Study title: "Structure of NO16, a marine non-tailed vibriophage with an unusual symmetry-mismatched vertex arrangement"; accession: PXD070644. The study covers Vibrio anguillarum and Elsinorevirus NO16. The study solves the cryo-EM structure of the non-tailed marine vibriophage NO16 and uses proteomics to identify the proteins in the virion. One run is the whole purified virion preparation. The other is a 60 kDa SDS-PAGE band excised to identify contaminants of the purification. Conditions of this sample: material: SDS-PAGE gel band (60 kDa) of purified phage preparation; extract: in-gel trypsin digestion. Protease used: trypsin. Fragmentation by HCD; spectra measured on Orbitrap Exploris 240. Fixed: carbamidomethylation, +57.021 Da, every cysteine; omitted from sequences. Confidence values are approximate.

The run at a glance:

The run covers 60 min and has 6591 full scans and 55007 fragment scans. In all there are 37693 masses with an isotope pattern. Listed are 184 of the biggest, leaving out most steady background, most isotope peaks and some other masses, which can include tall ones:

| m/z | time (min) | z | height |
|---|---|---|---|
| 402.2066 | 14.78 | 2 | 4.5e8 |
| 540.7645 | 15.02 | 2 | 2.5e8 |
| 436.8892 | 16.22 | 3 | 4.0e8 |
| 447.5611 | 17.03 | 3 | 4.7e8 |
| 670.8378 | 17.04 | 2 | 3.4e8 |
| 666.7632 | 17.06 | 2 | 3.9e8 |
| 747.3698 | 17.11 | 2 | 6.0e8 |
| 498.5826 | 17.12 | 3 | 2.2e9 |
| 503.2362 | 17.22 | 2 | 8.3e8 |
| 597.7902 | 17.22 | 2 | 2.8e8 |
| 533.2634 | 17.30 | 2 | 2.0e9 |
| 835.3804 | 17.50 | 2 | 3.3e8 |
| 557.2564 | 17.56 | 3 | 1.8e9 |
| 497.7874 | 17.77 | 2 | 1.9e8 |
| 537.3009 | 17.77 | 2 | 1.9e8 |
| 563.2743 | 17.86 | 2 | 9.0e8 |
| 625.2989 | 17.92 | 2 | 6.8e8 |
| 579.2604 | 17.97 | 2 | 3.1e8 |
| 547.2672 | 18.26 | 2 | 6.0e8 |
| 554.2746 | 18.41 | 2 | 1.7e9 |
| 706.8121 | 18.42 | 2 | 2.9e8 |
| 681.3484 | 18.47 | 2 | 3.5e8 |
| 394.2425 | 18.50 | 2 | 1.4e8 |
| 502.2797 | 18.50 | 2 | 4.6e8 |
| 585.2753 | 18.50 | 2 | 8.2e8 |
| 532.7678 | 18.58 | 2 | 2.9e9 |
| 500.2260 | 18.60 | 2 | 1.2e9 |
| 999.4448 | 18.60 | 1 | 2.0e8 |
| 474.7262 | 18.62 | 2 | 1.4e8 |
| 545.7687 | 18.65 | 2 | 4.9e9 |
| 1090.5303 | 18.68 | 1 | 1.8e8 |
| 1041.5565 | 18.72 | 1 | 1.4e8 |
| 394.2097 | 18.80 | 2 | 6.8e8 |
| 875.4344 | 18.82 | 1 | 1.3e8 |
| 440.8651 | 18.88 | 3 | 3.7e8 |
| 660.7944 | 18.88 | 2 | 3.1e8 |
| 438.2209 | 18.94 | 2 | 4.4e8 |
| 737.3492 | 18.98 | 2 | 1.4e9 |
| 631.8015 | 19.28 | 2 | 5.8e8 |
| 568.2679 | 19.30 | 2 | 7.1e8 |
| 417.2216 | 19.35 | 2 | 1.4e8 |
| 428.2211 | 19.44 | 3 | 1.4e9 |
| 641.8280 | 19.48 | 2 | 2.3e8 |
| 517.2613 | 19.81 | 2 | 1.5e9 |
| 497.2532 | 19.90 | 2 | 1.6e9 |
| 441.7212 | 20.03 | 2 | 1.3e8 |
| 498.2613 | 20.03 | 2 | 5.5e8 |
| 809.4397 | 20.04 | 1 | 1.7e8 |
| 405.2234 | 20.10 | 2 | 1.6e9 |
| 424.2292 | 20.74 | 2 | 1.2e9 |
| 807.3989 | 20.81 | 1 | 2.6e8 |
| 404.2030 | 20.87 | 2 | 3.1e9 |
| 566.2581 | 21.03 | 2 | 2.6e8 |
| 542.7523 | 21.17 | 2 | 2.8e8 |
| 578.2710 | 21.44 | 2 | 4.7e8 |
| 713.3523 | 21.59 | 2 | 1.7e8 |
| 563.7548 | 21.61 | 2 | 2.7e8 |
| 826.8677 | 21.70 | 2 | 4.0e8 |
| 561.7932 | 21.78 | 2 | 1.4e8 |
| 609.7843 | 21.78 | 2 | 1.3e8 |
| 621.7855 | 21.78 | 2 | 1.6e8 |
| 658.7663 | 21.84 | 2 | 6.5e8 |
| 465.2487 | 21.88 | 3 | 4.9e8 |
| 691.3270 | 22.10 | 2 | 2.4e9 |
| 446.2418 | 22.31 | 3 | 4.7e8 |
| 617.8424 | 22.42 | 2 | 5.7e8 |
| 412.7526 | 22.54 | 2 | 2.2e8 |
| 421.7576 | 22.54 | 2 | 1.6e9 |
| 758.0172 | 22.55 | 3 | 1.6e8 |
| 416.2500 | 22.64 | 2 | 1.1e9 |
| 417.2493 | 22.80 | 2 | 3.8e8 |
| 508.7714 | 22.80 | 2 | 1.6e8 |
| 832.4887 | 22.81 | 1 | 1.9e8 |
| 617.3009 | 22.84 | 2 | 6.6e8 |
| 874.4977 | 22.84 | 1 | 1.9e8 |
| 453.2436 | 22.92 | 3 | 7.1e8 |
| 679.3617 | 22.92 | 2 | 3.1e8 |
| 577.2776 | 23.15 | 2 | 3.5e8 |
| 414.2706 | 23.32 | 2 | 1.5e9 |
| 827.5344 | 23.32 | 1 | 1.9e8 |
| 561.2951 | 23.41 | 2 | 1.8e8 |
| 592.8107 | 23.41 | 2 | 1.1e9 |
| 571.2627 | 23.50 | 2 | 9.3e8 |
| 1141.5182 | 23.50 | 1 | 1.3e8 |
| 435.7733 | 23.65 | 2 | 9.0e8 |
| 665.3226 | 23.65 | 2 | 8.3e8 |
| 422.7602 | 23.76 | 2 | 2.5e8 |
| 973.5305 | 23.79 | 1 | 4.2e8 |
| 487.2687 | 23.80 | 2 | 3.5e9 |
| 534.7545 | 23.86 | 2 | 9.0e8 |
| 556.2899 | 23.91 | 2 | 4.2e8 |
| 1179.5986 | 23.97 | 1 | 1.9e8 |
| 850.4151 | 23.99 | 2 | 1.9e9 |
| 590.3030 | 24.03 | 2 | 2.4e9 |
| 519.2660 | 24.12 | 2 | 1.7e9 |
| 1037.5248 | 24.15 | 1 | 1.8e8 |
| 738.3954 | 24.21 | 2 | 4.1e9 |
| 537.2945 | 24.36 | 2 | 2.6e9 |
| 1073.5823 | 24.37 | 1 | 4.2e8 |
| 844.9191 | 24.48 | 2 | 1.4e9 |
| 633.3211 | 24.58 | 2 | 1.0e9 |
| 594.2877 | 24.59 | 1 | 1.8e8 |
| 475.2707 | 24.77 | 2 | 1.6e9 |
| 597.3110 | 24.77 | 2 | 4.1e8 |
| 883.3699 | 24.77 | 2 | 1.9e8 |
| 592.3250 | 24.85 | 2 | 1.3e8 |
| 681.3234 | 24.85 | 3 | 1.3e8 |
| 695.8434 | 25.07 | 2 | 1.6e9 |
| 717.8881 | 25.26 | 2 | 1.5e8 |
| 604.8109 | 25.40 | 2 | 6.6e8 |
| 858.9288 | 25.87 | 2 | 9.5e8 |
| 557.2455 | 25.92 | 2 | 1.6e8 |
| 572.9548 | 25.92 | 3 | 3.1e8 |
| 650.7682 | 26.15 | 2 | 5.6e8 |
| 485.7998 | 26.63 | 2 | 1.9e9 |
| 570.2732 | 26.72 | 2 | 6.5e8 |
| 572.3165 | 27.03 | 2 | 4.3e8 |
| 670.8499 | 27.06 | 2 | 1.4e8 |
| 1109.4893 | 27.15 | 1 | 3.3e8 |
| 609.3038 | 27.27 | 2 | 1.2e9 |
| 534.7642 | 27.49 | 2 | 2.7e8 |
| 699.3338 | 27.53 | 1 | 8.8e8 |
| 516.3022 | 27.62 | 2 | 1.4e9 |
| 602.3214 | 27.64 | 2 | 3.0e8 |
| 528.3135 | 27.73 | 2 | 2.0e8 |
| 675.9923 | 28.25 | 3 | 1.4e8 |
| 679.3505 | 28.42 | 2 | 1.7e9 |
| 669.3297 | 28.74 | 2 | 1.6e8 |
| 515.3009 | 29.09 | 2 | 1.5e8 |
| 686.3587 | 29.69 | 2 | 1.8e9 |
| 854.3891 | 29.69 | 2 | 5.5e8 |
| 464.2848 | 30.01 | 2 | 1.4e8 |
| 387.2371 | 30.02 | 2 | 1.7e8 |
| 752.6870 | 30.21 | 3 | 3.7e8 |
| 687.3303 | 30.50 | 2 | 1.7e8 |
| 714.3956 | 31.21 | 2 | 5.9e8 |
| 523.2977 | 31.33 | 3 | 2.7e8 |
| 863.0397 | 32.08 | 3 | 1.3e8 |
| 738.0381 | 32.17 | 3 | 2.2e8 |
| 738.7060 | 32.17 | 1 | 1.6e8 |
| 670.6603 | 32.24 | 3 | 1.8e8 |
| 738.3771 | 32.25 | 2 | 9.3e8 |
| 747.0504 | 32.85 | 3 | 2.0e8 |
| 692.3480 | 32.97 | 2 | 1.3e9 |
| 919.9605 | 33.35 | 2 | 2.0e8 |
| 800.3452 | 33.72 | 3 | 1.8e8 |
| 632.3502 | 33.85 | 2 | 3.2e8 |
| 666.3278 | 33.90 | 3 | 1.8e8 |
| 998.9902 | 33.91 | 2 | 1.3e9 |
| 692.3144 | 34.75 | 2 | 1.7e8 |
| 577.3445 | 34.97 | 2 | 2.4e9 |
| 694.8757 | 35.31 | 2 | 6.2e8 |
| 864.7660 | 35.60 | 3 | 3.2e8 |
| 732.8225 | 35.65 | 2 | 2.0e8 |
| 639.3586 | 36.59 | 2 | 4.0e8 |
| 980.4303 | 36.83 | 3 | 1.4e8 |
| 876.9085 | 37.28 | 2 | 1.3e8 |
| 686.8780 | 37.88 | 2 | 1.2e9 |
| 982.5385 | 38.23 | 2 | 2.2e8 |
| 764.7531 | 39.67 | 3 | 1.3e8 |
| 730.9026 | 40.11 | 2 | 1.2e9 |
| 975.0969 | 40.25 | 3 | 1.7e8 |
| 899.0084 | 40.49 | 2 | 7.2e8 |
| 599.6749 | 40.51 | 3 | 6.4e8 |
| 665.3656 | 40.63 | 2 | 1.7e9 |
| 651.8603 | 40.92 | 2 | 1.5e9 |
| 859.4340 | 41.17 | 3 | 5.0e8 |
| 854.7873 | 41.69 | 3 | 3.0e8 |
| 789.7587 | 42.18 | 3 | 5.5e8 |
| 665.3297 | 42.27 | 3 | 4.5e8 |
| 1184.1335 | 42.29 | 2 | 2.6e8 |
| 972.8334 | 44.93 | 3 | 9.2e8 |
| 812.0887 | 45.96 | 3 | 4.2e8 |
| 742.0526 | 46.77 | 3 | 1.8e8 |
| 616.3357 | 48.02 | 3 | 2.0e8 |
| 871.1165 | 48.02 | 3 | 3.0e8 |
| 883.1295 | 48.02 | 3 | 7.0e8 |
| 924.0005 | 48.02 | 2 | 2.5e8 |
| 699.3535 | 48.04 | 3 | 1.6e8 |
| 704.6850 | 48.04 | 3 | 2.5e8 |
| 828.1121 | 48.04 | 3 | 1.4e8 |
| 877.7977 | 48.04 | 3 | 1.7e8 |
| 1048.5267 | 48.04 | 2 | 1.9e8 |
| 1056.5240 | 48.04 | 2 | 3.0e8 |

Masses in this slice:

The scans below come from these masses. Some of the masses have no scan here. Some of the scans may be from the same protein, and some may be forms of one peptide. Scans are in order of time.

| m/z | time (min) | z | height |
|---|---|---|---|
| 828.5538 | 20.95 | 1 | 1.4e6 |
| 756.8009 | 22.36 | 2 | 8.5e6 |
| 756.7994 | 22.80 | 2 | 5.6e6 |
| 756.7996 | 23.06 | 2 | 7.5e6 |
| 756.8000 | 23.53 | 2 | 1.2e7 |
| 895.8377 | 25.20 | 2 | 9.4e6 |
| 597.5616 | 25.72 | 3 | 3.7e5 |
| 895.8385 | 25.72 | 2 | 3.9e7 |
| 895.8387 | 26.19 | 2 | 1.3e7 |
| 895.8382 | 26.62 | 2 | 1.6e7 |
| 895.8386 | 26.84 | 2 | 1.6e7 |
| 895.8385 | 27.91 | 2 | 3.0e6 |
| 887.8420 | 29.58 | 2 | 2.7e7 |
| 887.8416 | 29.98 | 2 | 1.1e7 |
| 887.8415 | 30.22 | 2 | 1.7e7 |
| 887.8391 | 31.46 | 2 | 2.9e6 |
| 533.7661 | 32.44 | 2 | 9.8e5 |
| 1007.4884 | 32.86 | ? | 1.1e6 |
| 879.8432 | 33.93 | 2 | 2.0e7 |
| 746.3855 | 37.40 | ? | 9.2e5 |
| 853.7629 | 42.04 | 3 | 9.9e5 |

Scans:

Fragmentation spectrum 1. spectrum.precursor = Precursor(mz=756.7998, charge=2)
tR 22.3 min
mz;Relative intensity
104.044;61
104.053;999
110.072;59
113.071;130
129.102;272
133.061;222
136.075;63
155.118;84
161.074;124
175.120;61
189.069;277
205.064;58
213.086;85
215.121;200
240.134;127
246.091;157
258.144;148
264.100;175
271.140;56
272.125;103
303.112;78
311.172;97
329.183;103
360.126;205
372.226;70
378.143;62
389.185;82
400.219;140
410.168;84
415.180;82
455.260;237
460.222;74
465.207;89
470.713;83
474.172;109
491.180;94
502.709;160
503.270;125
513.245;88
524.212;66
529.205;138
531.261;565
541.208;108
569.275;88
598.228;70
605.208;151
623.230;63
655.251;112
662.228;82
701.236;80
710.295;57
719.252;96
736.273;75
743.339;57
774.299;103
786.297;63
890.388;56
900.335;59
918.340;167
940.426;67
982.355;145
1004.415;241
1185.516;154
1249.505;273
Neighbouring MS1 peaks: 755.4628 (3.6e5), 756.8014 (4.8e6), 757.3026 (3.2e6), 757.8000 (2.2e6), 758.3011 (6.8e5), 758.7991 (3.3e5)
Rank 1: KEAAMPDM(+15.99)GGMGGMGG
Match confidence: 0.99
Other contenders: none in contention
Protein: Chaperonin GroEL (groL, A0ABD4KMS5)
Matched peaks: M immonium at 104.053, b5+ at 531.261, internal GM at 189.069, b13+ at 1249.505, b10+ at 1004.415, y2+ at 133.061, y3+ at 264.100, y11-CH4SO+ at 918.340, b10++ at 502.709, y3-H2O+ at 246.091, internal PDM(+15.99)GGM at 605.208, b2+ at 258.144, y11+ at 982.355, b4+ at 400.219, b2-H2O+ at 240.134, internal GM-CO at 161.074, b3+ at 329.183, internal EAA at 272.125, b3-H2O+ at 311.172, b5-H2O+ at 513.245, internal PD at 213.086, y4-H2O+ at 303.112, a4+ at 372.226, b10-CH4SO+ at 940.426, y8+ at 623.230, y5+ at 378.143, internal M(+15.99)G at 205.064, b7+ at 743.339, b8+ at 890.388

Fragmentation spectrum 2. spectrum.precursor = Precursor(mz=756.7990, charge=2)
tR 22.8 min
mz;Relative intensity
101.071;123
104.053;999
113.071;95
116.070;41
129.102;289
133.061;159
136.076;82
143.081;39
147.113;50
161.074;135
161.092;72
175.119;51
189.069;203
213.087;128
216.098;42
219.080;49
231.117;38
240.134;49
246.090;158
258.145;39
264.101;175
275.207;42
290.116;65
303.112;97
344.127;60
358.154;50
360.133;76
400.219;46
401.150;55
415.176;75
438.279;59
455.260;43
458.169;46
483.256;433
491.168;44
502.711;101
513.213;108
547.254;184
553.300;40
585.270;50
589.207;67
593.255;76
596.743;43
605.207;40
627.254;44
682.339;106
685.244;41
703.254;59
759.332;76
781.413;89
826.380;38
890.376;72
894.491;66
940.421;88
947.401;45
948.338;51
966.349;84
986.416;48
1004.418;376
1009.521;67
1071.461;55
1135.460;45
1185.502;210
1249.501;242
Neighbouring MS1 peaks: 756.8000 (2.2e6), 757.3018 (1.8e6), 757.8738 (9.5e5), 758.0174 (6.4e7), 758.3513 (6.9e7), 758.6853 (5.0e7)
The same precursor as scan 1 and at about the same time. A modification may sit on another residue here, which would move the fragments between the two sites. The peaks in common include scan 1's b2+, b4+, b8+, b10+, b10++, b13+, y2+ and y3+.
Rank 1: KEAAM(+15.99)PDMGGMGGMGG
Match confidence: 0.99
Other contenders: none in contention
Protein: Chaperonin GroEL (groL, A0ABD4KMS5)
Matched peaks: M immonium at 104.053, b5-CH4SO+ at 483.256, b10+ at 1004.418, b13+ at 1249.501, b13-CH4SO+ at 1185.502, internal MG at 189.069, b5+ at 547.254, y3+ at 264.101, y2+ at 133.061, y3-H2O+ at 246.090, internal MG-CO at 161.074, internal PD at 213.087, b10++ at 502.711, y4-H2O+ at 303.112, b10-CH4SO+ at 940.421, y11+ at 966.349, b7+ at 759.332, b8+ at 890.376, internal PDMGGM at 589.207, internal AAM(+15.99) at 290.116, internal PDM at 344.127, b11-CH4SO+ at 1071.461, internal PDMG at 401.150, y11-H2O+ at 948.338, b2-H2O+ at 240.134, internal AM(+15.99) at 219.080, b10-H2O+ at 986.416, b4+ at 400.219, internal PDMGG at 458.169, b9+ at 947.401, b11+ at 1135.460, b12++ at 596.743, b2+ at 258.145, internal AA at 143.081, b8-CH4SO+ at 826.380

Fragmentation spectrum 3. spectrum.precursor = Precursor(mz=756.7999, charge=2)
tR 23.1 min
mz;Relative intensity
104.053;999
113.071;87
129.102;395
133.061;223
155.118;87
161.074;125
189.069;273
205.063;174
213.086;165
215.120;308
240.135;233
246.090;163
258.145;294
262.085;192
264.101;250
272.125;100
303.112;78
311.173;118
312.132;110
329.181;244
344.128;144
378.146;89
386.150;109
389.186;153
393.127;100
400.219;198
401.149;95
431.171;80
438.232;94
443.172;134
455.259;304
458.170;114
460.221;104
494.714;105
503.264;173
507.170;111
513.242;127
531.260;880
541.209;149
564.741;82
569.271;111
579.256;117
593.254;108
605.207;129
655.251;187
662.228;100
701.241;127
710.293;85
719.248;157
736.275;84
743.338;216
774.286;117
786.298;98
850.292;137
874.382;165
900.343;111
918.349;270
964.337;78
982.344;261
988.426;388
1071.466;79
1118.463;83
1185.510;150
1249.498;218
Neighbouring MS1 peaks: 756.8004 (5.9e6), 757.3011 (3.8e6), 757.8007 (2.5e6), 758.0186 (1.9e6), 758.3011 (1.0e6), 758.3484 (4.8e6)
The same precursor as scan 1. A modification may sit on another residue here, which would move the fragments between the two sites. Recurring here: scan 1's b4+, b5+, b7+, b13+, y2+, y3+, y5+ and y11+.
Rank 1: KEAAMPDMGGM(+15.99)GGMGG
Match confidence: 0.99
Other contenders: none in contention
Protein: Chaperonin GroEL (groL, A0ABD4KMS5)
Matched peaks: M immonium at 104.053, b5+ at 531.260, b10+ at 988.426, b2+ at 258.145, internal MG at 189.069, y11-CH4SO+ at 918.349, y11+ at 982.344, y3+ at 264.101, b3+ at 329.181, b2-H2O+ at 240.135, y2+ at 133.061, b13+ at 1249.498, b7+ at 743.338, b4+ at 400.219, internal GGM(+15.99) at 262.085, internal GM(+15.99) at 205.063, a5+ at 503.264, internal PD at 213.086, b8+ at 874.382, y3-H2O+ at 246.090, b13-CH4SO+ at 1185.510, internal MPD at 344.128, internal PDMGGM(+15.99) at 605.207, internal MG-CO at 161.074, b3-H2O+ at 311.173, internal PDMGG at 458.170, b10++ at 494.714, internal MGGM(+15.99) at 393.127, internal EAA at 272.125, internal PDMG at 401.149, y5+ at 378.146, b11-CH4SO+ at 1071.466, y4-H2O+ at 303.112, y11-H2O+ at 964.337

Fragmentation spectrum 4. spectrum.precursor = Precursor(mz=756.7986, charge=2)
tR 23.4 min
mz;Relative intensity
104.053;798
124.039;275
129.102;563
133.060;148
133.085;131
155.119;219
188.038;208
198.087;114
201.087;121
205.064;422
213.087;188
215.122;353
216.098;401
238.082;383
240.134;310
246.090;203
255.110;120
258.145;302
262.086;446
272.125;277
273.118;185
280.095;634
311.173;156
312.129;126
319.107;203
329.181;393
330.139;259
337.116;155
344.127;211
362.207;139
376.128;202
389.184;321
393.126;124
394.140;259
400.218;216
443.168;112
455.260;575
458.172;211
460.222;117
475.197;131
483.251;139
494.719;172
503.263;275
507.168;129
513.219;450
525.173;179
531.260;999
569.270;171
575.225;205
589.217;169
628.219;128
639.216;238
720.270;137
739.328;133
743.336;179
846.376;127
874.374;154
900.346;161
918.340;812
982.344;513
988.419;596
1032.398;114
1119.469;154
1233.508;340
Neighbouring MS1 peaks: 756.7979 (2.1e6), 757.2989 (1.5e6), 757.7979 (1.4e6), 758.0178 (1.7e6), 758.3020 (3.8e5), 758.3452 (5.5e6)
Same precursor as scan 2. A modification may sit on another residue here, which would move the fragments between the two sites. The peaks in common include scan 2's b2+, b4+ and y2+.
Rank 1: KEAAMPDMGGMGGM(+15.99)GG
Match confidence: 0.99
Other contenders: none in contention
Protein: Chaperonin GroEL (groL, A0ABD4KMS5)
Matched peaks: b5+ at 531.260, y11-CH4SO+ at 918.340, M immonium at 104.053, y3+ at 280.095, b10+ at 988.419, y11+ at 982.344, y3-H2O+ at 262.086, y3-CH4SO+ at 216.098, b3+ at 329.181, b13+ at 1233.508, b2-H2O+ at 240.134, b2+ at 258.145, internal EAA at 272.125, a5+ at 503.263, y5-CH4SO+ at 330.139, y5+ at 394.140, y8+ at 639.216, b4+ at 400.218, internal MPD at 344.127, internal PDMGG at 458.172, y8-CH4SO+ at 575.225, y4-H2O+ at 319.107, internal MGG at 246.090, y4-CH4SO+ at 273.118, y6+ at 525.173, b7+ at 743.336, b10++ at 494.719, b3-H2O+ at 311.173, y4+ at 337.116, b8+ at 874.374, b11+ at 1119.469, y2+ at 133.060, internal MGGM(+15.99) at 393.126

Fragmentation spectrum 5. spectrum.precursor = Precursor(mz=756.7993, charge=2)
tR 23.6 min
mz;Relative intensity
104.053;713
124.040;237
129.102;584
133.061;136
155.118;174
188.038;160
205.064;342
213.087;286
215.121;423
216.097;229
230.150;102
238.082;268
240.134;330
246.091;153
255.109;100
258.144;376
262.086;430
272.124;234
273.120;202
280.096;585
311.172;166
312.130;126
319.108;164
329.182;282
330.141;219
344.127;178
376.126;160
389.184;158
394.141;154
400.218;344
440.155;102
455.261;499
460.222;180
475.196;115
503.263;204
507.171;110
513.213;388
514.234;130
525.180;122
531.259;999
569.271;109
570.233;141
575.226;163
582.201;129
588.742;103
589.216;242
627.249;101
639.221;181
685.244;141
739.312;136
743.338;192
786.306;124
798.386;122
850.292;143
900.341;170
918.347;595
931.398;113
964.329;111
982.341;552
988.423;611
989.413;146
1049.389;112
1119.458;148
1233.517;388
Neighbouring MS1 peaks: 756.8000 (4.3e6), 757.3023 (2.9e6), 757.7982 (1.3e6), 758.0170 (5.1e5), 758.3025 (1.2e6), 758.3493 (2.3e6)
Same precursor as scan 2. A modification may sit on another residue here, which would move the fragments between the two sites. The peaks in common include that scan's b2+, b4+ and y2+.
Rank 1: KEAAMPDMGGMGGM(+15.99)GG
Match confidence: 0.99
Other contenders: none in contention
Protein: Chaperonin GroEL (groL, A0ABD4KMS5)
Matched peaks: b5+ at 531.259, M immonium at 104.053, b10+ at 988.423, y11-CH4SO+ at 918.347, y3+ at 280.096, y11+ at 982.341, y3-H2O+ at 262.086, b2+ at 258.144, b4+ at 400.218, internal GM(+15.99) at 205.064, b2-H2O+ at 240.134, internal PD at 213.087, b3+ at 329.182, internal EAA at 272.124, y3-CH4SO+ at 216.097, y5-CH4SO+ at 330.141, a5+ at 503.263, y4-CH4SO+ at 273.120, b7+ at 743.338, y8+ at 639.221, internal MPD at 344.127, b3-H2O+ at 311.172, y4-H2O+ at 319.108, y8-CH4SO+ at 575.226, y5+ at 394.141, internal MGG at 246.091, b11+ at 1119.458, y2+ at 133.061, b5-NH3+ at 514.234, y7+ at 582.201, y6+ at 525.180, b9+ at 931.398, y12-CH4SO+ at 1049.389, y11-H2O+ at 964.329, b12++ at 588.742, a2+ at 230.150

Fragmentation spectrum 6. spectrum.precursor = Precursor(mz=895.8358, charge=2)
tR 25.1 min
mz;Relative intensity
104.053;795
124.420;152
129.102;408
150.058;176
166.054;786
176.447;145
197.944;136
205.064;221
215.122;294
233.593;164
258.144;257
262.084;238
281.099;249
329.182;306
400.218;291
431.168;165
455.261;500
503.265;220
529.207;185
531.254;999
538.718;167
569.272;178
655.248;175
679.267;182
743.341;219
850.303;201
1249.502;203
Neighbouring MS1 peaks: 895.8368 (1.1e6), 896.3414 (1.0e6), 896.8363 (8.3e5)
Rank 1: KEAAMPDMGGM(+15.99)GGM(+15.99)GGMM
Match confidence: 0.45
Other contenders: KEAAMPDM(+15.99)GGMGGM(+15.99)GGMM, probability 0.30
Protein: Chaperonin GroEL (groL, A0ABD4KMS5), if the peptide is right
Matched peaks, assuming the first: b5+ at 531.254, M immonium at 104.053, b3+ at 329.182, b4+ at 400.218, b2+ at 258.144, y2+ at 281.099, internal GGM(+15.99) at 262.084, internal GM(+15.99) at 205.064, a5+ at 503.265, b7+ at 743.341, b13+ at 1249.502, y1+ at 150.058

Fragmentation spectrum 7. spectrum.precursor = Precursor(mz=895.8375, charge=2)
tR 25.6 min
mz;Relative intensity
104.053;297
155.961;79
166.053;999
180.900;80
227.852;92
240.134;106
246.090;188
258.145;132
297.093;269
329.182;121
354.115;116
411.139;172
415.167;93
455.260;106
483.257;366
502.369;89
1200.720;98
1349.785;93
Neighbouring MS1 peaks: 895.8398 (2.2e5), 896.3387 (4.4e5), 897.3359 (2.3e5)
Rank 1: KEAAMPDM(+15.99)GGMGGMGGMM(+15.99)
Match confidence: 0.25
Other contenders: KEAAMPDMGGM(+15.99)GGMGGMM(+15.99), probability 0.25; KEAAM(+15.99)PDMGGMGGMGGMM(+15.99), probability 0.25; KEAAMPDMGGMGGM(+15.99)GGMM(+15.99), probability 0.10
Protein: Chaperonin GroEL (groL, A0ABD4KMS5)
Matched peaks, assuming the first: y1+ at 166.053, M immonium at 104.053, y2+ at 297.093, internal GGM at 246.090, y4+ at 411.139, b2+ at 258.145, b3+ at 329.182, y3+ at 354.115, b2-H2O+ at 240.134, internal AMPD at 415.167

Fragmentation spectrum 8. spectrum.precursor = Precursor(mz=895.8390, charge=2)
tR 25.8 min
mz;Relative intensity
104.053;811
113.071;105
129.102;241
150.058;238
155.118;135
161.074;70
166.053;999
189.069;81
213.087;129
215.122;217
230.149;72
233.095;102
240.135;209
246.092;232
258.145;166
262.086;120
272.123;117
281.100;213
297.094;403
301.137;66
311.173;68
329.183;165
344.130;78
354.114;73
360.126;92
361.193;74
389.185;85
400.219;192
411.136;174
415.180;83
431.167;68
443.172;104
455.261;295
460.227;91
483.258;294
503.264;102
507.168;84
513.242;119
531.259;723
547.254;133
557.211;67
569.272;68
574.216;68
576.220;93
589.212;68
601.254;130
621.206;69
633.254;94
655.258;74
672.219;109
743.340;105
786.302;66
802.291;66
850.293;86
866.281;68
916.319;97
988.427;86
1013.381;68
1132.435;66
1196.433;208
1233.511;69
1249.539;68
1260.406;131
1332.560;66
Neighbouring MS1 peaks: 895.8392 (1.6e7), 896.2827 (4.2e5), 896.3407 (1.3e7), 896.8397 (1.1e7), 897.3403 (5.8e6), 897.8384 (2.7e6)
Compared with scan 3, this peptide measures about 278.08 Da heavier. Shared peaks include that scan's b2+, b3+, b4+, b5+, b7+ and b10+. Moved by the same mass: that scan's y2+ to 411.136 (y4+ here).
Rank 1: KEAAMPDMGGMGGM(+15.99)GGMM(+15.99)
Match confidence: 0.90
Other contenders: KEAAMPDMGGMGGM(+15.99)GGM(+15.99)M, probability 0.05
Protein: Chaperonin GroEL (groL, A0ABD4KMS5)
Matched peaks, assuming the first: y1+ at 166.053, M immonium at 104.053, b5+ at 531.259, y2+ at 297.094, internal MGG at 246.092, b2-H2O+ at 240.135, b4+ at 400.219, y4+ at 411.136, b2+ at 258.145, b3+ at 329.183, internal PD at 213.087, internal GGM(+15.99) at 262.086, internal EAA at 272.123, y7+ at 672.219, b7+ at 743.340, y2-CH4SO+ at 233.095, a5+ at 503.264, b10+ at 988.427, internal MG at 189.069, internal MPD at 344.130, y3+ at 354.114, a2+ at 230.149, internal MG-CO at 161.074, b13+ at 1233.511, b3-H2O+ at 311.173, internal PDMGGM at 589.212

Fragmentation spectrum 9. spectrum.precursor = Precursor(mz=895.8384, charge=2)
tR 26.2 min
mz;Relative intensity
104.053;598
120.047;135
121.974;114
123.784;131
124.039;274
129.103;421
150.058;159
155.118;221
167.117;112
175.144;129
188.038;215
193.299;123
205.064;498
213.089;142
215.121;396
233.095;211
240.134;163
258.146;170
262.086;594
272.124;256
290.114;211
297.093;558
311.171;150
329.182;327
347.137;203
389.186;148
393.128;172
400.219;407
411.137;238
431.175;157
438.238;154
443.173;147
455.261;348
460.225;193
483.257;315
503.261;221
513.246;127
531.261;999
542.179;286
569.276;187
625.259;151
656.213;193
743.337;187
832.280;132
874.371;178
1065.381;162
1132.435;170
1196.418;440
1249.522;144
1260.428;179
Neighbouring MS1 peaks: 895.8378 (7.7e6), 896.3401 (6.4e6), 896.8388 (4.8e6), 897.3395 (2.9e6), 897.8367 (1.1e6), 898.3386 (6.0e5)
The same precursor as scan 8 and at about the same time. A modification may sit on another residue here, which would move the fragments between the two sites. Shared peaks include that scan's b2+, b3+, b4+, b5+, b7+, y2+ and y4+.
Rank 1: KEAAMPDMGGM(+15.99)GGMGGM(+15.99)M
Match confidence: 0.70
Other contenders: KEAAMPDMGGM(+15.99)GGMGGMM(+15.99), probability 0.20; KEAAMPDM(+15.99)GGMGGMGGM(+15.99)M, probability 0.10
Protein: Chaperonin GroEL (groL, A0ABD4KMS5)
Matched peaks, assuming the first: b5+ at 531.261, M immonium at 104.053, internal GGM(+15.99) at 262.086, y2+ at 297.093, internal GM(+15.99) at 205.064, y13-CH4SO+ at 1196.418, b4+ at 400.219, b3+ at 329.182, y5+ at 542.179, internal EAA at 272.124, y4+ at 411.137, a5+ at 503.261, y2-CH4SO+ at 233.095, y4-CH4SO+ at 347.137, y7+ at 656.213, b7+ at 743.337, y13+ at 1260.428, b8+ at 874.371, y4-H2O+ at 393.128, b2+ at 258.146, b2-H2O+ at 240.134, y1+ at 150.058, b13++ at 625.259, b3-H2O+ at 311.171, b13+ at 1249.522, internal PD at 213.089, b5-H2O+ at 513.246

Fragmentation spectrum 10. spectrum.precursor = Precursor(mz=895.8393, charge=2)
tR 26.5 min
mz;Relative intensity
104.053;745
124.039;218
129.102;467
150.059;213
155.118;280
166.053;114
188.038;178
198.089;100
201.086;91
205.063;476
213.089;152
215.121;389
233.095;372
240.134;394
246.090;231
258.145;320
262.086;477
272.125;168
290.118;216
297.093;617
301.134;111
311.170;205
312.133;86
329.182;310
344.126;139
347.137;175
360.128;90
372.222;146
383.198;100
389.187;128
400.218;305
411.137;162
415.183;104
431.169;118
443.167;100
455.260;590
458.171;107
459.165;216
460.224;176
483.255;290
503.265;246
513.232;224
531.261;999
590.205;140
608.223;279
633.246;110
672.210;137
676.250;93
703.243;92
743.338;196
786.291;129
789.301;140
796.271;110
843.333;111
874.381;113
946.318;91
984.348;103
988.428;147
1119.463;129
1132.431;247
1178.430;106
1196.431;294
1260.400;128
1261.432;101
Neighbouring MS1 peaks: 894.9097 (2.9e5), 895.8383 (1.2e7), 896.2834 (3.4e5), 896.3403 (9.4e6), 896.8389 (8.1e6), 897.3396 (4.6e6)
Same precursor as scan 8. A modification may sit on another residue here, which would move the fragments between the two sites. The peaks in common include that scan's b3+, b4+, b5+, b7+, b10+, y2+, y4+ and y7+.
Rank 1: KEAAMPDMGGMGGM(+15.99)GGM(+15.99)M
Match confidence: 0.50
Other contenders: KEAAMPDMGGMGGM(+15.99)GGMM(+15.99), probability 0.45
Protein: Chaperonin GroEL (groL, A0ABD4KMS5)
Matched peaks, assuming the first: b5+ at 531.261, M immonium at 104.053, y2+ at 297.093, internal GGM(+15.99) at 262.086, b2-H2O+ at 240.134, y2-CH4SO+ at 233.095, b2+ at 258.145, b3+ at 329.182, b4+ at 400.218, a5+ at 503.265, internal MGG at 246.090, y3-CH4SO+ at 290.118, y1+ at 150.059, b3-H2O+ at 311.170, b7+ at 743.338, y4-CH4SO+ at 347.137, internal EAA at 272.125, y4+ at 411.137, b10+ at 988.428, a4+ at 372.222, internal MPD at 344.126, y7+ at 672.210, b11+ at 1119.463, b8+ at 874.381, internal PDMGG at 458.171, b4-NH3+ at 383.198

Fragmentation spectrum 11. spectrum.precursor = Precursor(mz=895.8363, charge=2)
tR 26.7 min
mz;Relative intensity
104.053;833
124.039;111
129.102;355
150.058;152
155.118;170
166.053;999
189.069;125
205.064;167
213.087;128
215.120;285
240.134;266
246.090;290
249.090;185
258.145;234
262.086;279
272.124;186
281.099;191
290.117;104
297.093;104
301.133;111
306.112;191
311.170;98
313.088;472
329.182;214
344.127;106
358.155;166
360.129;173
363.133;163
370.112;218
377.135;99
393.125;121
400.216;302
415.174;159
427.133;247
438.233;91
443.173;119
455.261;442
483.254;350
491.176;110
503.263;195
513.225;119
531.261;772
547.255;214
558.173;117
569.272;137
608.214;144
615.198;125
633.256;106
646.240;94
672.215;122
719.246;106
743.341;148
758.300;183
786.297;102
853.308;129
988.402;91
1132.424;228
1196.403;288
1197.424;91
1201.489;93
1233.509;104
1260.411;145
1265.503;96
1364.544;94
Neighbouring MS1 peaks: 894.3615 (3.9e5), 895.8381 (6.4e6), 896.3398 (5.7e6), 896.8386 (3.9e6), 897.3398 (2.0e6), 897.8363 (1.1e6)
Same precursor as scan 8. A modification may sit on another residue here, which would move the fragments between the two sites. Shared peaks include that scan's b2+, b3+, b4+, b5+, b7+, b13+, y1+ and y7+.
Rank 1: KEAAMPDMGGMGGMGGM(+15.99)M(+15.99)
Match confidence: 0.99
Other contenders: none in contention
Protein: Chaperonin GroEL (groL, A0ABD4KMS5)
Matched peaks: y1+ at 166.053, M immonium at 104.053, b5+ at 531.261, y2+ at 313.088, b4+ at 400.216, internal MGG at 246.090, internal GGM(+15.99) at 262.086, b2-H2O+ at 240.134, y4+ at 427.133, b2+ at 258.145, y3+ at 370.112, b3+ at 329.182, a5+ at 503.263, y3-CH4SO+ at 306.112, internal EAA at 272.124, y2-CH4SO+ at 249.090, internal GM(+15.99) at 205.064, y4-CH4SO+ at 363.133, b7+ at 743.341, y13+ at 1260.411, y7-CH4SO+ at 608.214, internal PD at 213.087, internal MG at 189.069, y6+ at 615.198, y7+ at 672.215, internal MGGM(+15.99) at 393.125, y5+ at 558.173, internal MPD at 344.127, b13+ at 1233.509, b3-H2O+ at 311.170, b14+ at 1364.544

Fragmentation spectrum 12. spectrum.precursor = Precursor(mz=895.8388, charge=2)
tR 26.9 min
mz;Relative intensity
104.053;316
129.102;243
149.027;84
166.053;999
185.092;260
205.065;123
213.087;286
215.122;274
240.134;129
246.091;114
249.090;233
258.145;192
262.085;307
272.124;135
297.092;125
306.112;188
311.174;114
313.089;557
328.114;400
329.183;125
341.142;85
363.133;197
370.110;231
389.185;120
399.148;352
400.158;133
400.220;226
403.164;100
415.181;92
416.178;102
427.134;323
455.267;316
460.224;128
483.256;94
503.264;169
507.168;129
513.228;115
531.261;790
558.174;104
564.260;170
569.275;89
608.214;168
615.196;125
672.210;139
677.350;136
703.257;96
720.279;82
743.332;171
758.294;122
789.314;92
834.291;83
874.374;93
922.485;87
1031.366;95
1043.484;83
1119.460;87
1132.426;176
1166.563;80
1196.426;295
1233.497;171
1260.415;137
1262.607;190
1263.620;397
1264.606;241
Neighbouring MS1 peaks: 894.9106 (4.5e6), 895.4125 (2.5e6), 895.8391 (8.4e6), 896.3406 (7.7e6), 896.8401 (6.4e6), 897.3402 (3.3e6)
The same precursor as scan 8. A modification may sit on another residue here, which would move the fragments between the two sites. Recurring here: that scan's b2+, b3+, b4+, b5+, b7+, b13+, y1+ and y7+.
Rank 1: KEAAMPDMGGMGGMGGM(+15.99)M(+15.99)
Match confidence: 0.98
Other contenders: none in contention
Protein: Chaperonin GroEL (groL, A0ABD4KMS5)
Matched peaks: y1+ at 166.053, b5+ at 531.261, y2+ at 313.089, y4+ at 427.134, M immonium at 104.053, internal GGM(+15.99) at 262.085, y13-CH4SO+ at 1196.426, y2-CH4SO+ at 249.090, y3+ at 370.110, b4+ at 400.220, y4-CH4SO+ at 363.133, b2+ at 258.145, y3-CH4SO+ at 306.112, b13+ at 1233.497, b7+ at 743.332, a5+ at 503.264, y7-CH4SO+ at 608.214, y7+ at 672.210, y13+ at 1260.415, internal EAA at 272.124, b2-H2O+ at 240.134, b3+ at 329.183, y6+ at 615.196, internal MGG at 246.091, b3-H2O+ at 311.174, y5+ at 558.174, internal EAAM at 403.164, b8+ at 874.374, b11+ at 1119.460

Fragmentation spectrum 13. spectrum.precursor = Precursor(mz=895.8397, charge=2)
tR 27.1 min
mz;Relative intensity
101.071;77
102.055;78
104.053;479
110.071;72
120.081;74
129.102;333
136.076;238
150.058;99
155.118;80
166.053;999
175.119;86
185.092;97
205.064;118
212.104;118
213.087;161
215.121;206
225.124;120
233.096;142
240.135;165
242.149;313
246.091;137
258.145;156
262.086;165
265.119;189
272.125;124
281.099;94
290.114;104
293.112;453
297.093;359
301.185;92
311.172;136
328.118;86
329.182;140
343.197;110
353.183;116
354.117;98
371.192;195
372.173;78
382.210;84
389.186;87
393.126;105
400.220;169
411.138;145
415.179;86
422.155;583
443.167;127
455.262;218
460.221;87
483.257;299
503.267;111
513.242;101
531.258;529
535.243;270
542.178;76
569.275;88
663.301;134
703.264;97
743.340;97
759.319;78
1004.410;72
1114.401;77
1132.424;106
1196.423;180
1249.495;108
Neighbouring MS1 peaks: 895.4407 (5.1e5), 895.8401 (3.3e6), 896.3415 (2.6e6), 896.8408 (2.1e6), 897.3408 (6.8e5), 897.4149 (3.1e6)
Same precursor as scan 8. A modification may sit on another residue here, which would move the fragments between the two sites. Recurring here: that scan's b3+, b4+, b5+, b7+, y1+, y2+, y3+ and y4+.
Rank 1: KEAAMPDM(+15.99)GGMGGMGGMM(+15.99)
Match confidence: 0.80
Other contenders: KEAAMPDMGGM(+15.99)GGMGGMM(+15.99), probability 0.15
Protein: Chaperonin GroEL (groL, A0ABD4KMS5)
Matched peaks, assuming the first: y1+ at 166.053, b5+ at 531.258, M immonium at 104.053, y2+ at 297.093, y13-CH4SO+ at 1196.423, b4+ at 400.220, b2-H2O+ at 240.135, internal M(+15.99)GG at 262.086, b2+ at 258.145, y4+ at 411.138, y2-CH4SO+ at 233.096, b3+ at 329.182, internal GGM at 246.091, b3-H2O+ at 311.172, internal EAA at 272.125, a5+ at 503.267, b13+ at 1249.495, y4-H2O+ at 393.126, y3-CH4SO+ at 290.114, b5-H2O+ at 513.242, y3+ at 354.117, b7+ at 743.340, a3+ at 301.185, b4-H2O+ at 382.210, E immonium at 102.055, y5+ at 542.178, b10+ at 1004.410

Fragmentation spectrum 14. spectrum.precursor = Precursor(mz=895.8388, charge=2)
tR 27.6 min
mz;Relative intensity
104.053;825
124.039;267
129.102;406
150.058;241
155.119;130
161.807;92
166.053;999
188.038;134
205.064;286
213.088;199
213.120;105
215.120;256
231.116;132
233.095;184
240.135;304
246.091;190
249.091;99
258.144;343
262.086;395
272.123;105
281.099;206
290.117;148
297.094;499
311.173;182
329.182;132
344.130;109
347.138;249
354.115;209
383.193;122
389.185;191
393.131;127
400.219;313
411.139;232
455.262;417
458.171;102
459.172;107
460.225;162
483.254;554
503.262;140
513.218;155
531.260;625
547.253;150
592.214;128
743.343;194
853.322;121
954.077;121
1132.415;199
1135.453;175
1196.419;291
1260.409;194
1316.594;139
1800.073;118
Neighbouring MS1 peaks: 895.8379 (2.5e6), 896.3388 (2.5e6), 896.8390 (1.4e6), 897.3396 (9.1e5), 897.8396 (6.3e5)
Same precursor as scan 12. A modification may sit on another residue here, which would move the fragments between the two sites. Recurring here: scan 12's b2+, b3+, b4+, b5+, b7+, y1+ and y13+.
Rank 1: KEAAMPDM(+15.99)GGMGGMGGMM(+15.99)
Match confidence: 0.50
Other contenders: KEAAMPDMGGM(+15.99)GGMGGMM(+15.99), probability 0.40
Protein: Chaperonin GroEL (groL, A0ABD4KMS5)
Matched peaks, assuming the first: y1+ at 166.053, M immonium at 104.053, b5+ at 531.260, y2+ at 297.094, internal M(+15.99)GG at 262.086, b2+ at 258.144, b4+ at 400.219, b2-H2O+ at 240.135, y13-CH4SO+ at 1196.419, internal M(+15.99)G at 205.064, y4-CH4SO+ at 347.138, y4+ at 411.139, y3+ at 354.115, internal PD at 213.088, y13+ at 1260.409, b7+ at 743.343, internal GGM at 246.091, y2-CH4SO+ at 233.095, b3-H2O+ at 311.173, b11+ at 1135.453, y3-CH4SO+ at 290.117, a5+ at 503.262, b3+ at 329.182, b4-NH3+ at 383.193, internal MPD at 344.130, internal EAA at 272.123

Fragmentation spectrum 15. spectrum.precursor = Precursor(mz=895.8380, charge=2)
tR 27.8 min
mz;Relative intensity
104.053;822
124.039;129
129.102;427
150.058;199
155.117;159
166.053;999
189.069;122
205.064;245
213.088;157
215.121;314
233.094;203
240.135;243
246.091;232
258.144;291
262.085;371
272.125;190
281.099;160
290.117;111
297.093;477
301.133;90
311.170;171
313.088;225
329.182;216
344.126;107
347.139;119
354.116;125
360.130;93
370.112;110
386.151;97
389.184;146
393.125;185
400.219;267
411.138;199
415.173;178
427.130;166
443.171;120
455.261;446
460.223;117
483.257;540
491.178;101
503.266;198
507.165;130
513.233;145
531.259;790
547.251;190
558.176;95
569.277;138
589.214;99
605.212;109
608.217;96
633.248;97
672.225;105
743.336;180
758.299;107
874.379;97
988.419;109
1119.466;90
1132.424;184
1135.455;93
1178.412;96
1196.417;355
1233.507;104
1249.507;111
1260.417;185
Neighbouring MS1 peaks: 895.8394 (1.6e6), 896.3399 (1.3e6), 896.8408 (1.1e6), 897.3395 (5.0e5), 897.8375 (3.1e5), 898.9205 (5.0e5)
Same precursor as scan 12. A modification may sit on another residue here, which would move the fragments between the two sites. Recurring here: scan 12's b7+, b8+, b11+, b13+, y1+, y5+, y7+ and y13+.
Rank 1: KEAAMPDMGGMGGM(+15.99)GGMM(+15.99)
Match confidence: 0.70
Other contenders: KEAAMPDMGGM(+15.99)GGMGGMM(+15.99), probability 0.10; KEAAMPDMGGMGGMGGM(+15.99)M(+15.99), probability 0.10; KEAAMPDMGGMGGM(+15.99)GGM(+15.99)M, probability 0.05
Protein: Chaperonin GroEL (groL, A0ABD4KMS5)
Matched peaks, assuming the first: y1+ at 166.053, M immonium at 104.053, b5+ at 531.259, y2+ at 297.093, internal GGM(+15.99) at 262.085, y13-CH4SO+ at 1196.417, b2+ at 258.144, b4+ at 400.219, internal GM(+15.99) at 205.064, b2-H2O+ at 240.135, internal MGG at 246.091, b3+ at 329.182, y2-CH4SO+ at 233.094, y4+ at 411.138, a5+ at 503.266, internal EAA at 272.125, y13+ at 1260.417, y4-H2O+ at 393.125, b7+ at 743.336, b3-H2O+ at 311.170, internal PD at 213.088, y3+ at 354.116, internal MG at 189.069, y4-CH4SO+ at 347.139, y3-CH4SO+ at 290.117, b10+ at 988.419, internal MPD at 344.126, y7+ at 672.225, b13+ at 1233.507, internal PDMGGM at 589.214, b8+ at 874.379, y7-CH4SO+ at 608.217, y5+ at 558.176, b11+ at 1119.466

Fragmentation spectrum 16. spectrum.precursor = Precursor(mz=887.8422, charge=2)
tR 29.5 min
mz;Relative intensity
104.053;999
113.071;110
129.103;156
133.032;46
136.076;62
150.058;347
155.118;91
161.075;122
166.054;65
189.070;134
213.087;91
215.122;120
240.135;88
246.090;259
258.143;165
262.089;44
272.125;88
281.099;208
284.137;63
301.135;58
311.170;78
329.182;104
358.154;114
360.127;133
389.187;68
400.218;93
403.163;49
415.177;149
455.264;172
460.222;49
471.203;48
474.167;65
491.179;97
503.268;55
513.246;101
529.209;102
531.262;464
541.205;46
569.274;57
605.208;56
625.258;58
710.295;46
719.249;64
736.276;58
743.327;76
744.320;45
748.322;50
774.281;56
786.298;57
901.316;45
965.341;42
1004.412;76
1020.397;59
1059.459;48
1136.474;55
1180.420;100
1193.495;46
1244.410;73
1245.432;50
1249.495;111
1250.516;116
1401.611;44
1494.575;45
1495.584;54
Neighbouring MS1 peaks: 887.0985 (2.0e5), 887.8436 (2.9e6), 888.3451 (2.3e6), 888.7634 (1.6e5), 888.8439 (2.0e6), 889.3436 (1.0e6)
Against scan 11, this peptide measures about 15.99 Da lighter. Recurring here: scan 11's b2+, b3+, b4+, b5+ and b7+. Moved by the same mass: that scan's y13+ to 1244.410.
Rank 1: KEAAMPDM(+15.99)GGMGGMGGMM
Match confidence: 0.90
Other contenders: KEAAMPDMGGM(+15.99)GGMGGMM, probability 0.05
Protein: Chaperonin GroEL (groL, A0ABD4KMS5)
Matched peaks, assuming the first: M immonium at 104.053, b5+ at 531.262, y1+ at 150.058, internal GGM at 246.090, y2+ at 281.099, b2+ at 258.143, internal GM at 189.070, internal GM-CO at 161.075, b13+ at 1249.495, b3+ at 329.182, b5-H2O+ at 513.246, y13-CH4SO+ at 1180.420, b4+ at 400.218, internal PD at 213.087, internal EAA at 272.125, b2-H2O+ at 240.135, b3-H2O+ at 311.170, b10+ at 1004.412, b7+ at 743.327, y13+ at 1244.410, internal PDM(+15.99)GG at 474.167, b13++ at 625.258, internal PDM(+15.99)GGM at 605.208, b16+ iso1 at 1495.584, internal EAAM at 403.163, b16+ at 1494.575

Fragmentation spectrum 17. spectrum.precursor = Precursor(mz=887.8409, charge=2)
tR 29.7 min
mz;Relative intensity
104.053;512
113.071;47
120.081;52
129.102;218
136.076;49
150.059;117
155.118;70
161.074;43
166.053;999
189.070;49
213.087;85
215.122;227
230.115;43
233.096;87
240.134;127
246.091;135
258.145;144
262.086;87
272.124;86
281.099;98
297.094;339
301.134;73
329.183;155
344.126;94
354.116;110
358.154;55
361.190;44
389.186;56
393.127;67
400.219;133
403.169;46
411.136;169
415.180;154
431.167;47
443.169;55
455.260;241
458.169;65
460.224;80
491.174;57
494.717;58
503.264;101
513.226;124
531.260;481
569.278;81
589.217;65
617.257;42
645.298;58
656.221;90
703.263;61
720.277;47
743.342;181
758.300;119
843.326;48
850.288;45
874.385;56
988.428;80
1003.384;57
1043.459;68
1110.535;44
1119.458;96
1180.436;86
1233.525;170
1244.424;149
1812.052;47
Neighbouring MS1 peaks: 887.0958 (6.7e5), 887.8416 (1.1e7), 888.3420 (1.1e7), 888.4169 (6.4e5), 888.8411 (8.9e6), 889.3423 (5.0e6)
Same precursor as scan 16 and at about the same time. A modification may sit on another residue here, which would move the fragments between the two sites. Recurring here: that scan's b2+, b3+, b4+, b5+, b7+ and y13+.
Rank 1: KEAAMPDMGGMGGMGGMM(+15.99)
Match confidence: 0.90
Other contenders: KEAAMPDMGGMGGMGGM(+15.99)M, probability 0.10
Protein: Chaperonin GroEL (groL, A0ABD4KMS5)
Matched peaks, assuming the first: y1+ at 166.053, M immonium at 104.053, b5+ at 531.260, y2+ at 297.094, b7+ at 743.342, y4+ at 411.136, b3+ at 329.183, y13+ at 1244.424, b2+ at 258.145, internal MGG at 246.091, b4+ at 400.219, b2-H2O+ at 240.134, y3+ at 354.116, a5+ at 503.264, b11+ at 1119.458, internal MPD at 344.126, y7+ at 656.221, y2-CH4SO+ at 233.096, internal EAA at 272.124, internal PD at 213.087, b10+ at 988.428, y4-H2O+ at 393.127, internal PDMGG at 458.169, b10++ at 494.717, b8+ at 874.385, internal MG at 189.070, internal MG-CO at 161.074, b13++ at 617.257

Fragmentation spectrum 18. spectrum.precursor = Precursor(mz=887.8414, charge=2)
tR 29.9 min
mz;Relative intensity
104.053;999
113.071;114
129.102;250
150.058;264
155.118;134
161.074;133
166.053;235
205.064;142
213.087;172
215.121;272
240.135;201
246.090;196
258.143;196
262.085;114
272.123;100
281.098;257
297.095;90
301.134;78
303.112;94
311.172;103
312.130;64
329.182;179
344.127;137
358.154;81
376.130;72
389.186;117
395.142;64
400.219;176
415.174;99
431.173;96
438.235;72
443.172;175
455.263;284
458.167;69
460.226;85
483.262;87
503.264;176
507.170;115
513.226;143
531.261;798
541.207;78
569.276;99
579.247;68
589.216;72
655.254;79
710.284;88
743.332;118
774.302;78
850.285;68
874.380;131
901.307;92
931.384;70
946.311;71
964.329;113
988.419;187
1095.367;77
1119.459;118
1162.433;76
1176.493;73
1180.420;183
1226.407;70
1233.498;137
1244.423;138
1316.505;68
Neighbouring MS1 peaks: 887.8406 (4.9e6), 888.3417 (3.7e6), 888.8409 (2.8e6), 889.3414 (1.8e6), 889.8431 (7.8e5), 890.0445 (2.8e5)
Same precursor as scan 17 and at about the same time. A modification may sit on another residue here, which would move the fragments between the two sites. Shared peaks include that scan's b3+, b4+, b5+, b7+, b8+, b10+, b11+ and y13+.
Rank 1: KEAAMPDMGGMGGM(+15.99)GGMM
Match confidence: 0.90
Other contenders: none in contention
Protein: Chaperonin GroEL (groL, A0ABD4KMS5)
Matched peaks: M immonium at 104.053, b5+ at 531.261, y1+ at 150.058, y2+ at 281.098, b2-H2O+ at 240.135, b2+ at 258.143, internal MGG at 246.090, b10+ at 988.419, y13-CH4SO+ at 1180.420, b3+ at 329.182, a5+ at 503.264, b4+ at 400.219, internal PD at 213.087, internal GM(+15.99) at 205.064, y13+ at 1244.423, internal MPD at 344.127, b13+ at 1233.498, b8+ at 874.380, b11+ at 1119.459, b7+ at 743.332, internal GGM(+15.99) at 262.085, b3-H2O+ at 311.172, internal EAA at 272.123, internal GGMG at 303.112, y10+ at 901.307, b15-H2O++ at 710.284, b12+ at 1176.493, y13-H2O+ at 1226.407, internal PDMGG at 458.167, y4+ at 395.142

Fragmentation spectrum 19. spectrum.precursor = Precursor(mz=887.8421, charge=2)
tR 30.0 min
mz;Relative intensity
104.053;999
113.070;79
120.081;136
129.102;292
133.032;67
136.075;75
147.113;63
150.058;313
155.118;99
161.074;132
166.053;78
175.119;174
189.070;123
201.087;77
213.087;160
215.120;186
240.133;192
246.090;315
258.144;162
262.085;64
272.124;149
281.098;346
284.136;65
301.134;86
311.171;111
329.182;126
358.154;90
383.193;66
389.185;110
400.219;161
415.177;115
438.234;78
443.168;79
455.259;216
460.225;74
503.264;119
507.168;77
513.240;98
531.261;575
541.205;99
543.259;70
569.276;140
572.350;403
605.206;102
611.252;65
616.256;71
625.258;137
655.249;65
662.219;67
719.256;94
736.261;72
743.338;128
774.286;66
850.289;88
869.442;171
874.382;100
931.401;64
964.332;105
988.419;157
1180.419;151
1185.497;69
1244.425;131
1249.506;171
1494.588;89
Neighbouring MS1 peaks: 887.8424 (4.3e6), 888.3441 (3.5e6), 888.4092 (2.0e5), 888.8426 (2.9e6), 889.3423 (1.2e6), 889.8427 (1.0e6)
Same precursor as scan 16. A modification may sit on another residue here, which would move the fragments between the two sites. Recurring here: scan 16's b5+, b7+, b13+, b13++, b16+, y1+, y2+ and y13+.
Rank 1: KEAAMPDMGGM(+15.99)GGMGGMM
Match confidence: 0.98
Other contenders: none in contention
Protein: Chaperonin GroEL (groL, A0ABD4KMS5)
Matched peaks: M immonium at 104.053, b5+ at 531.261, y2+ at 281.098, internal MGG at 246.090, y1+ at 150.058, b2-H2O+ at 240.133, b13+ at 1249.506, b2+ at 258.144, b4+ at 400.219, internal PD at 213.087, b10+ at 988.419, y13-CH4SO+ at 1180.419, internal EAA at 272.124, b13++ at 625.258, internal MG-CO at 161.074, y13+ at 1244.425, b7+ at 743.338, b3+ at 329.182, internal MG at 189.070, a5+ at 503.264, b3-H2O+ at 311.171, internal PDMGGM(+15.99) at 605.206, b8+ at 874.382, b16+ at 1494.588, internal EA at 201.087, b13-H2O++ at 616.256, b13-CH4SO+ at 1185.497, b4-NH3+ at 383.193, b9+ at 931.401, internal GGM(+15.99) at 262.085

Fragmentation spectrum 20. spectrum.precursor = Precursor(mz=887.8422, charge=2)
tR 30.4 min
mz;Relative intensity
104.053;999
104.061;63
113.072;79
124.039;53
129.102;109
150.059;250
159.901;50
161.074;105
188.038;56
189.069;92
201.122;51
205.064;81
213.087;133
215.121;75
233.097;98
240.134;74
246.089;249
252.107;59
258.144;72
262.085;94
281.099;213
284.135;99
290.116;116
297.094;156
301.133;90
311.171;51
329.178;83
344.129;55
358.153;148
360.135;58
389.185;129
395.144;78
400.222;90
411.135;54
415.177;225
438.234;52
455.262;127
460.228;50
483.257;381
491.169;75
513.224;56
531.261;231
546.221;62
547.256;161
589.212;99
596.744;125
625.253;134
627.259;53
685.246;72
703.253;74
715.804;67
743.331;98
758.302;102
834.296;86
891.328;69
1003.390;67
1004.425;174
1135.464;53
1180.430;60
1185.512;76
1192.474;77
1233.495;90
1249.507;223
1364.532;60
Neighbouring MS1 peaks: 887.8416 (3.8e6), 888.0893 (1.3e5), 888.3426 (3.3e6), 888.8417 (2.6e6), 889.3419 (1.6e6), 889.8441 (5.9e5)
The same precursor as scan 16. Shared peaks include scan 16's b4+, b5+, b7+, b10+, b13+, b13++, y1+ and y2+.
Rank 1: KEAAMPDM(+15.99)GGMGGMGGMM
Match confidence: 0.85
Other contenders: KEAAM(+15.99)PDMGGMGGMGGMM, probability 0.10
Protein: Chaperonin GroEL (groL, A0ABD4KMS5)
Matched peaks, assuming the first: M immonium at 104.053, y1+ at 150.059, internal GGM at 246.089, b5+ at 531.261, b13+ at 1249.507, y2+ at 281.099, b10+ at 1004.425, b13++ at 625.253, internal PD at 213.087, b12++ at 596.744, internal GM-CO at 161.074, b7+ at 743.331, internal M(+15.99)GG at 262.085, internal GM at 189.069, b4+ at 400.222, b3+ at 329.178, internal M(+15.99)G at 205.064, y4+ at 395.144, b12+ at 1192.474, b13-CH4SO+ at 1185.512, b2-H2O+ at 240.134, b2+ at 258.144, y13-CH4SO+ at 1180.430, internal MPD at 344.129, b11+ at 1135.464, b3-H2O+ at 311.171

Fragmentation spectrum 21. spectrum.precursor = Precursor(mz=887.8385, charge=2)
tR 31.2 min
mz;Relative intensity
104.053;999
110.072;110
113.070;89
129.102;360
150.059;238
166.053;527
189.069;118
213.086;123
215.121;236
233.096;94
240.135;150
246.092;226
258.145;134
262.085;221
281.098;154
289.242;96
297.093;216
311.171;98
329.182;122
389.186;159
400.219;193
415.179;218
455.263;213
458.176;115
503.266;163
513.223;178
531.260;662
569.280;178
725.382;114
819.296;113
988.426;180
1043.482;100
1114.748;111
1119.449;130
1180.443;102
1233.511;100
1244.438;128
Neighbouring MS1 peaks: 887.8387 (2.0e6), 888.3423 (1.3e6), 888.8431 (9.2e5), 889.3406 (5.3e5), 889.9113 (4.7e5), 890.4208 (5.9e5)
The same precursor as scan 17, but 2 min later. Recurring here: scan 17's b3+, b4+, b5+, b10+, b11+, y1+, y2+ and y13+.
Rank 1: KEAAMPDMGGMGGMGGMM(+15.99)
Match confidence: 0.55
Other contenders: KEAAMPDMGGMGGM(+15.99)GGMM, probability 0.30; KEAAMPDMGGMGGMGGM(+15.99)M, probability 0.15
Protein: Chaperonin GroEL (groL, A0ABD4KMS5)
Matched peaks, assuming the first: M immonium at 104.053, b5+ at 531.260, y1+ at 166.053, internal MGG at 246.092, y2+ at 297.093, b4+ at 400.219, b10+ at 988.426, a5+ at 503.266, b2-H2O+ at 240.135, b2+ at 258.145, b11+ at 1119.449, y13+ at 1244.438, internal PD at 213.086, b3+ at 329.182, internal MG at 189.069, b13+ at 1233.511, b3-H2O+ at 311.171, y2-CH4SO+ at 233.096

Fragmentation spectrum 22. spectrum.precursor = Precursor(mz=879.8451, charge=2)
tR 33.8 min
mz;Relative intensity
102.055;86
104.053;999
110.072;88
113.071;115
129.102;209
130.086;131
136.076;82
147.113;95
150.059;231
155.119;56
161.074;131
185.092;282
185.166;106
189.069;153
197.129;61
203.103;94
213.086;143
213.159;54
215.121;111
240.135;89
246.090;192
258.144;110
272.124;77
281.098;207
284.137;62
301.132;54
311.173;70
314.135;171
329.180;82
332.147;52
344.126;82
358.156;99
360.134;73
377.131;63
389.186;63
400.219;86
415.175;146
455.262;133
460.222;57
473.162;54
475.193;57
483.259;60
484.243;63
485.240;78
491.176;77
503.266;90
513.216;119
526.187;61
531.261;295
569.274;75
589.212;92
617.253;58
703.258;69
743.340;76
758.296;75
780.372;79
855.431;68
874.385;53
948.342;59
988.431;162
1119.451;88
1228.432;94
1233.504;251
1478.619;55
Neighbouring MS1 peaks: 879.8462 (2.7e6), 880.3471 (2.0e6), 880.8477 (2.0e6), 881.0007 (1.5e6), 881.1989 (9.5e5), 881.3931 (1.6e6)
Against scan 17, the neutral mass is about 15.99 Da lighter. The peaks in common include scan 17's b3+, b4+, b5+, b7+, b8+, b10+, b11+ and b13++. Shifted by that mass: scan 17's y1+ to 150.059, y2+ to 281.098, y13+ to 1228.432.
Rank 1: KEAAMPDMGGMGGMGGMM
Match confidence: 0.99
Other contenders: none in contention
Protein: Chaperonin GroEL (groL, A0ABD4KMS5)
Matched peaks: M immonium at 104.053, b5+ at 531.261, internal PD-CO at 185.092, b13+ at 1233.504, y1+ at 150.059, y2+ at 281.098, internal MGG at 246.090, b10+ at 988.431, internal MG at 189.069, internal PD at 213.086, internal MG-CO at 161.074, b2+ at 258.144, y13+ at 1228.432, internal PDMGGM at 589.212, a5+ at 503.266, b2-H2O+ at 240.135, b11+ at 1119.451, b4+ at 400.219, E immonium at 102.055, b3+ at 329.180, internal MPD at 344.126, internal EAA at 272.124, b7+ at 743.340, b3-H2O+ at 311.173, y4-H2O+ at 377.131, y5+ at 526.187, b13++ at 617.253, b8+ at 874.385

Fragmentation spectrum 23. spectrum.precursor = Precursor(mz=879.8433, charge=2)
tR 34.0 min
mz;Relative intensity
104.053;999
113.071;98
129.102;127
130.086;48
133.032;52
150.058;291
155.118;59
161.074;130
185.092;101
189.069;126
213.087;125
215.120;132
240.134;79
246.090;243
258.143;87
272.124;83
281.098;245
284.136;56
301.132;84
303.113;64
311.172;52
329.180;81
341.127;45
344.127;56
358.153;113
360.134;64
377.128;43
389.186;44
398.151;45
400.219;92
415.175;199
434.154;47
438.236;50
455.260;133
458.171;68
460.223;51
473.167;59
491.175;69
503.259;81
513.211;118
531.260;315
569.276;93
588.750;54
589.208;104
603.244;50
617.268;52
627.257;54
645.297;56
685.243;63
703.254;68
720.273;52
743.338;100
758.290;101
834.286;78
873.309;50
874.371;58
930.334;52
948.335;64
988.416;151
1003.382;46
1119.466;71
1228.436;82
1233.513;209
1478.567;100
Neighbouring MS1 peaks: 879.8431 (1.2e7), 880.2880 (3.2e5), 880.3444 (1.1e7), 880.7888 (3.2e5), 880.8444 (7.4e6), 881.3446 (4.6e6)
Same precursor as scan 22 and at about the same time. Recurring here: that scan's b8+, b10+, b11+, b13+, b13++, y1+, y2+ and y13+.
Rank 1: KEAAMPDMGGMGGMGGMM
Match confidence: 0.99
Other contenders: none in contention
Protein: Chaperonin GroEL (groL, A0ABD4KMS5)
Matched peaks: M immonium at 104.053, b5+ at 531.260, y1+ at 150.058, y2+ at 281.098, internal MGG at 246.090, b13+ at 1233.513, b10+ at 988.416, internal MG-CO at 161.074, internal MG at 189.069, internal PD at 213.087, internal PDMGGM at 589.208, internal PD-CO at 185.092, b16+ at 1478.567, b7+ at 743.338, b4+ at 400.219, b2+ at 258.143, internal EAA at 272.124, y13+ at 1228.436, b3+ at 329.180, b2-H2O+ at 240.134, b11+ at 1119.466, internal PDMGG at 458.171, internal GGMG at 303.113, b8+ at 874.371, internal MPD at 344.127, b12++ at 588.750, b13++ at 617.268, b3-H2O+ at 311.172, y4-H2O+ at 377.128

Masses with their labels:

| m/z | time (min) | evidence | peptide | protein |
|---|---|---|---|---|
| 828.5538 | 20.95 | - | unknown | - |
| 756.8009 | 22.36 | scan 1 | KEAAMPDM(+15.99)GGMGGMGG | groL |
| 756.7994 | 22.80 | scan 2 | KEAAM(+15.99)PDMGGMGGMGG | groL |
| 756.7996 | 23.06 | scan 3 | KEAAMPDMGGM(+15.99)GGMGG | groL |
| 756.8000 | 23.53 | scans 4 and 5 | KEAAMPDMGGMGGM(+15.99)GG | groL |
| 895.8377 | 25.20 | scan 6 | KEAAMPDMGGM(+15.99)GGM(+15.99)GGMM (only a guess) | groL, if the peptide is right |
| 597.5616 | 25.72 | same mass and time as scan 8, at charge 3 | KEAAMPDMGGMGGM(+15.99)GGMM(+15.99) (site uncertain) | groL |
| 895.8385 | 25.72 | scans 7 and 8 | KEAAMPDMGGMGGM(+15.99)GGMM(+15.99) (site uncertain) | groL |
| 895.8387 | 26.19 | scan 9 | KEAAMPDMGGM(+15.99)GGMGGM(+15.99)M (site uncertain) | groL |
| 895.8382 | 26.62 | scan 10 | KEAAMPDMGGMGGM(+15.99)GGM(+15.99)M (site uncertain) | groL |
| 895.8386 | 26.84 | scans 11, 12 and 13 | KEAAMPDMGGMGGMGGM(+15.99)M(+15.99) | groL |
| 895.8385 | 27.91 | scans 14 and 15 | KEAAMPDMGGMGGM(+15.99)GGMM(+15.99) (site uncertain) | groL |
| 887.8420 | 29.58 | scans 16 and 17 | KEAAMPDM(+15.99)GGMGGMGGMM (site uncertain) | groL |
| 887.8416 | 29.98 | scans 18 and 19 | KEAAMPDMGGM(+15.99)GGMGGMM | groL |
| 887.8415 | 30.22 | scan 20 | KEAAMPDM(+15.99)GGMGGMGGMM (site uncertain) | groL |
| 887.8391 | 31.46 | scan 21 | KEAAMPDMGGMGGMGGMM(+15.99) (site uncertain) | groL |
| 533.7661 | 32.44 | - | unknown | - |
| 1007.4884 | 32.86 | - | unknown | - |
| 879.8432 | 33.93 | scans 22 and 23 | KEAAMPDMGGMGGMGGMM | groL |
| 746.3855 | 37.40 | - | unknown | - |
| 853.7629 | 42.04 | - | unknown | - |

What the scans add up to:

- Scans 1, 2, 3, 4, 5, 7, 8, 9, 10, 11, 12, 13, 14, 15, 16, 17, 18, 19, 20, 21, 22 and 23: 2 peptides of Chaperonin GroEL (groL, A0ABD4KMS5). These scans cover residues 527-544 of its 544 residues. Scan 6 may belong here too.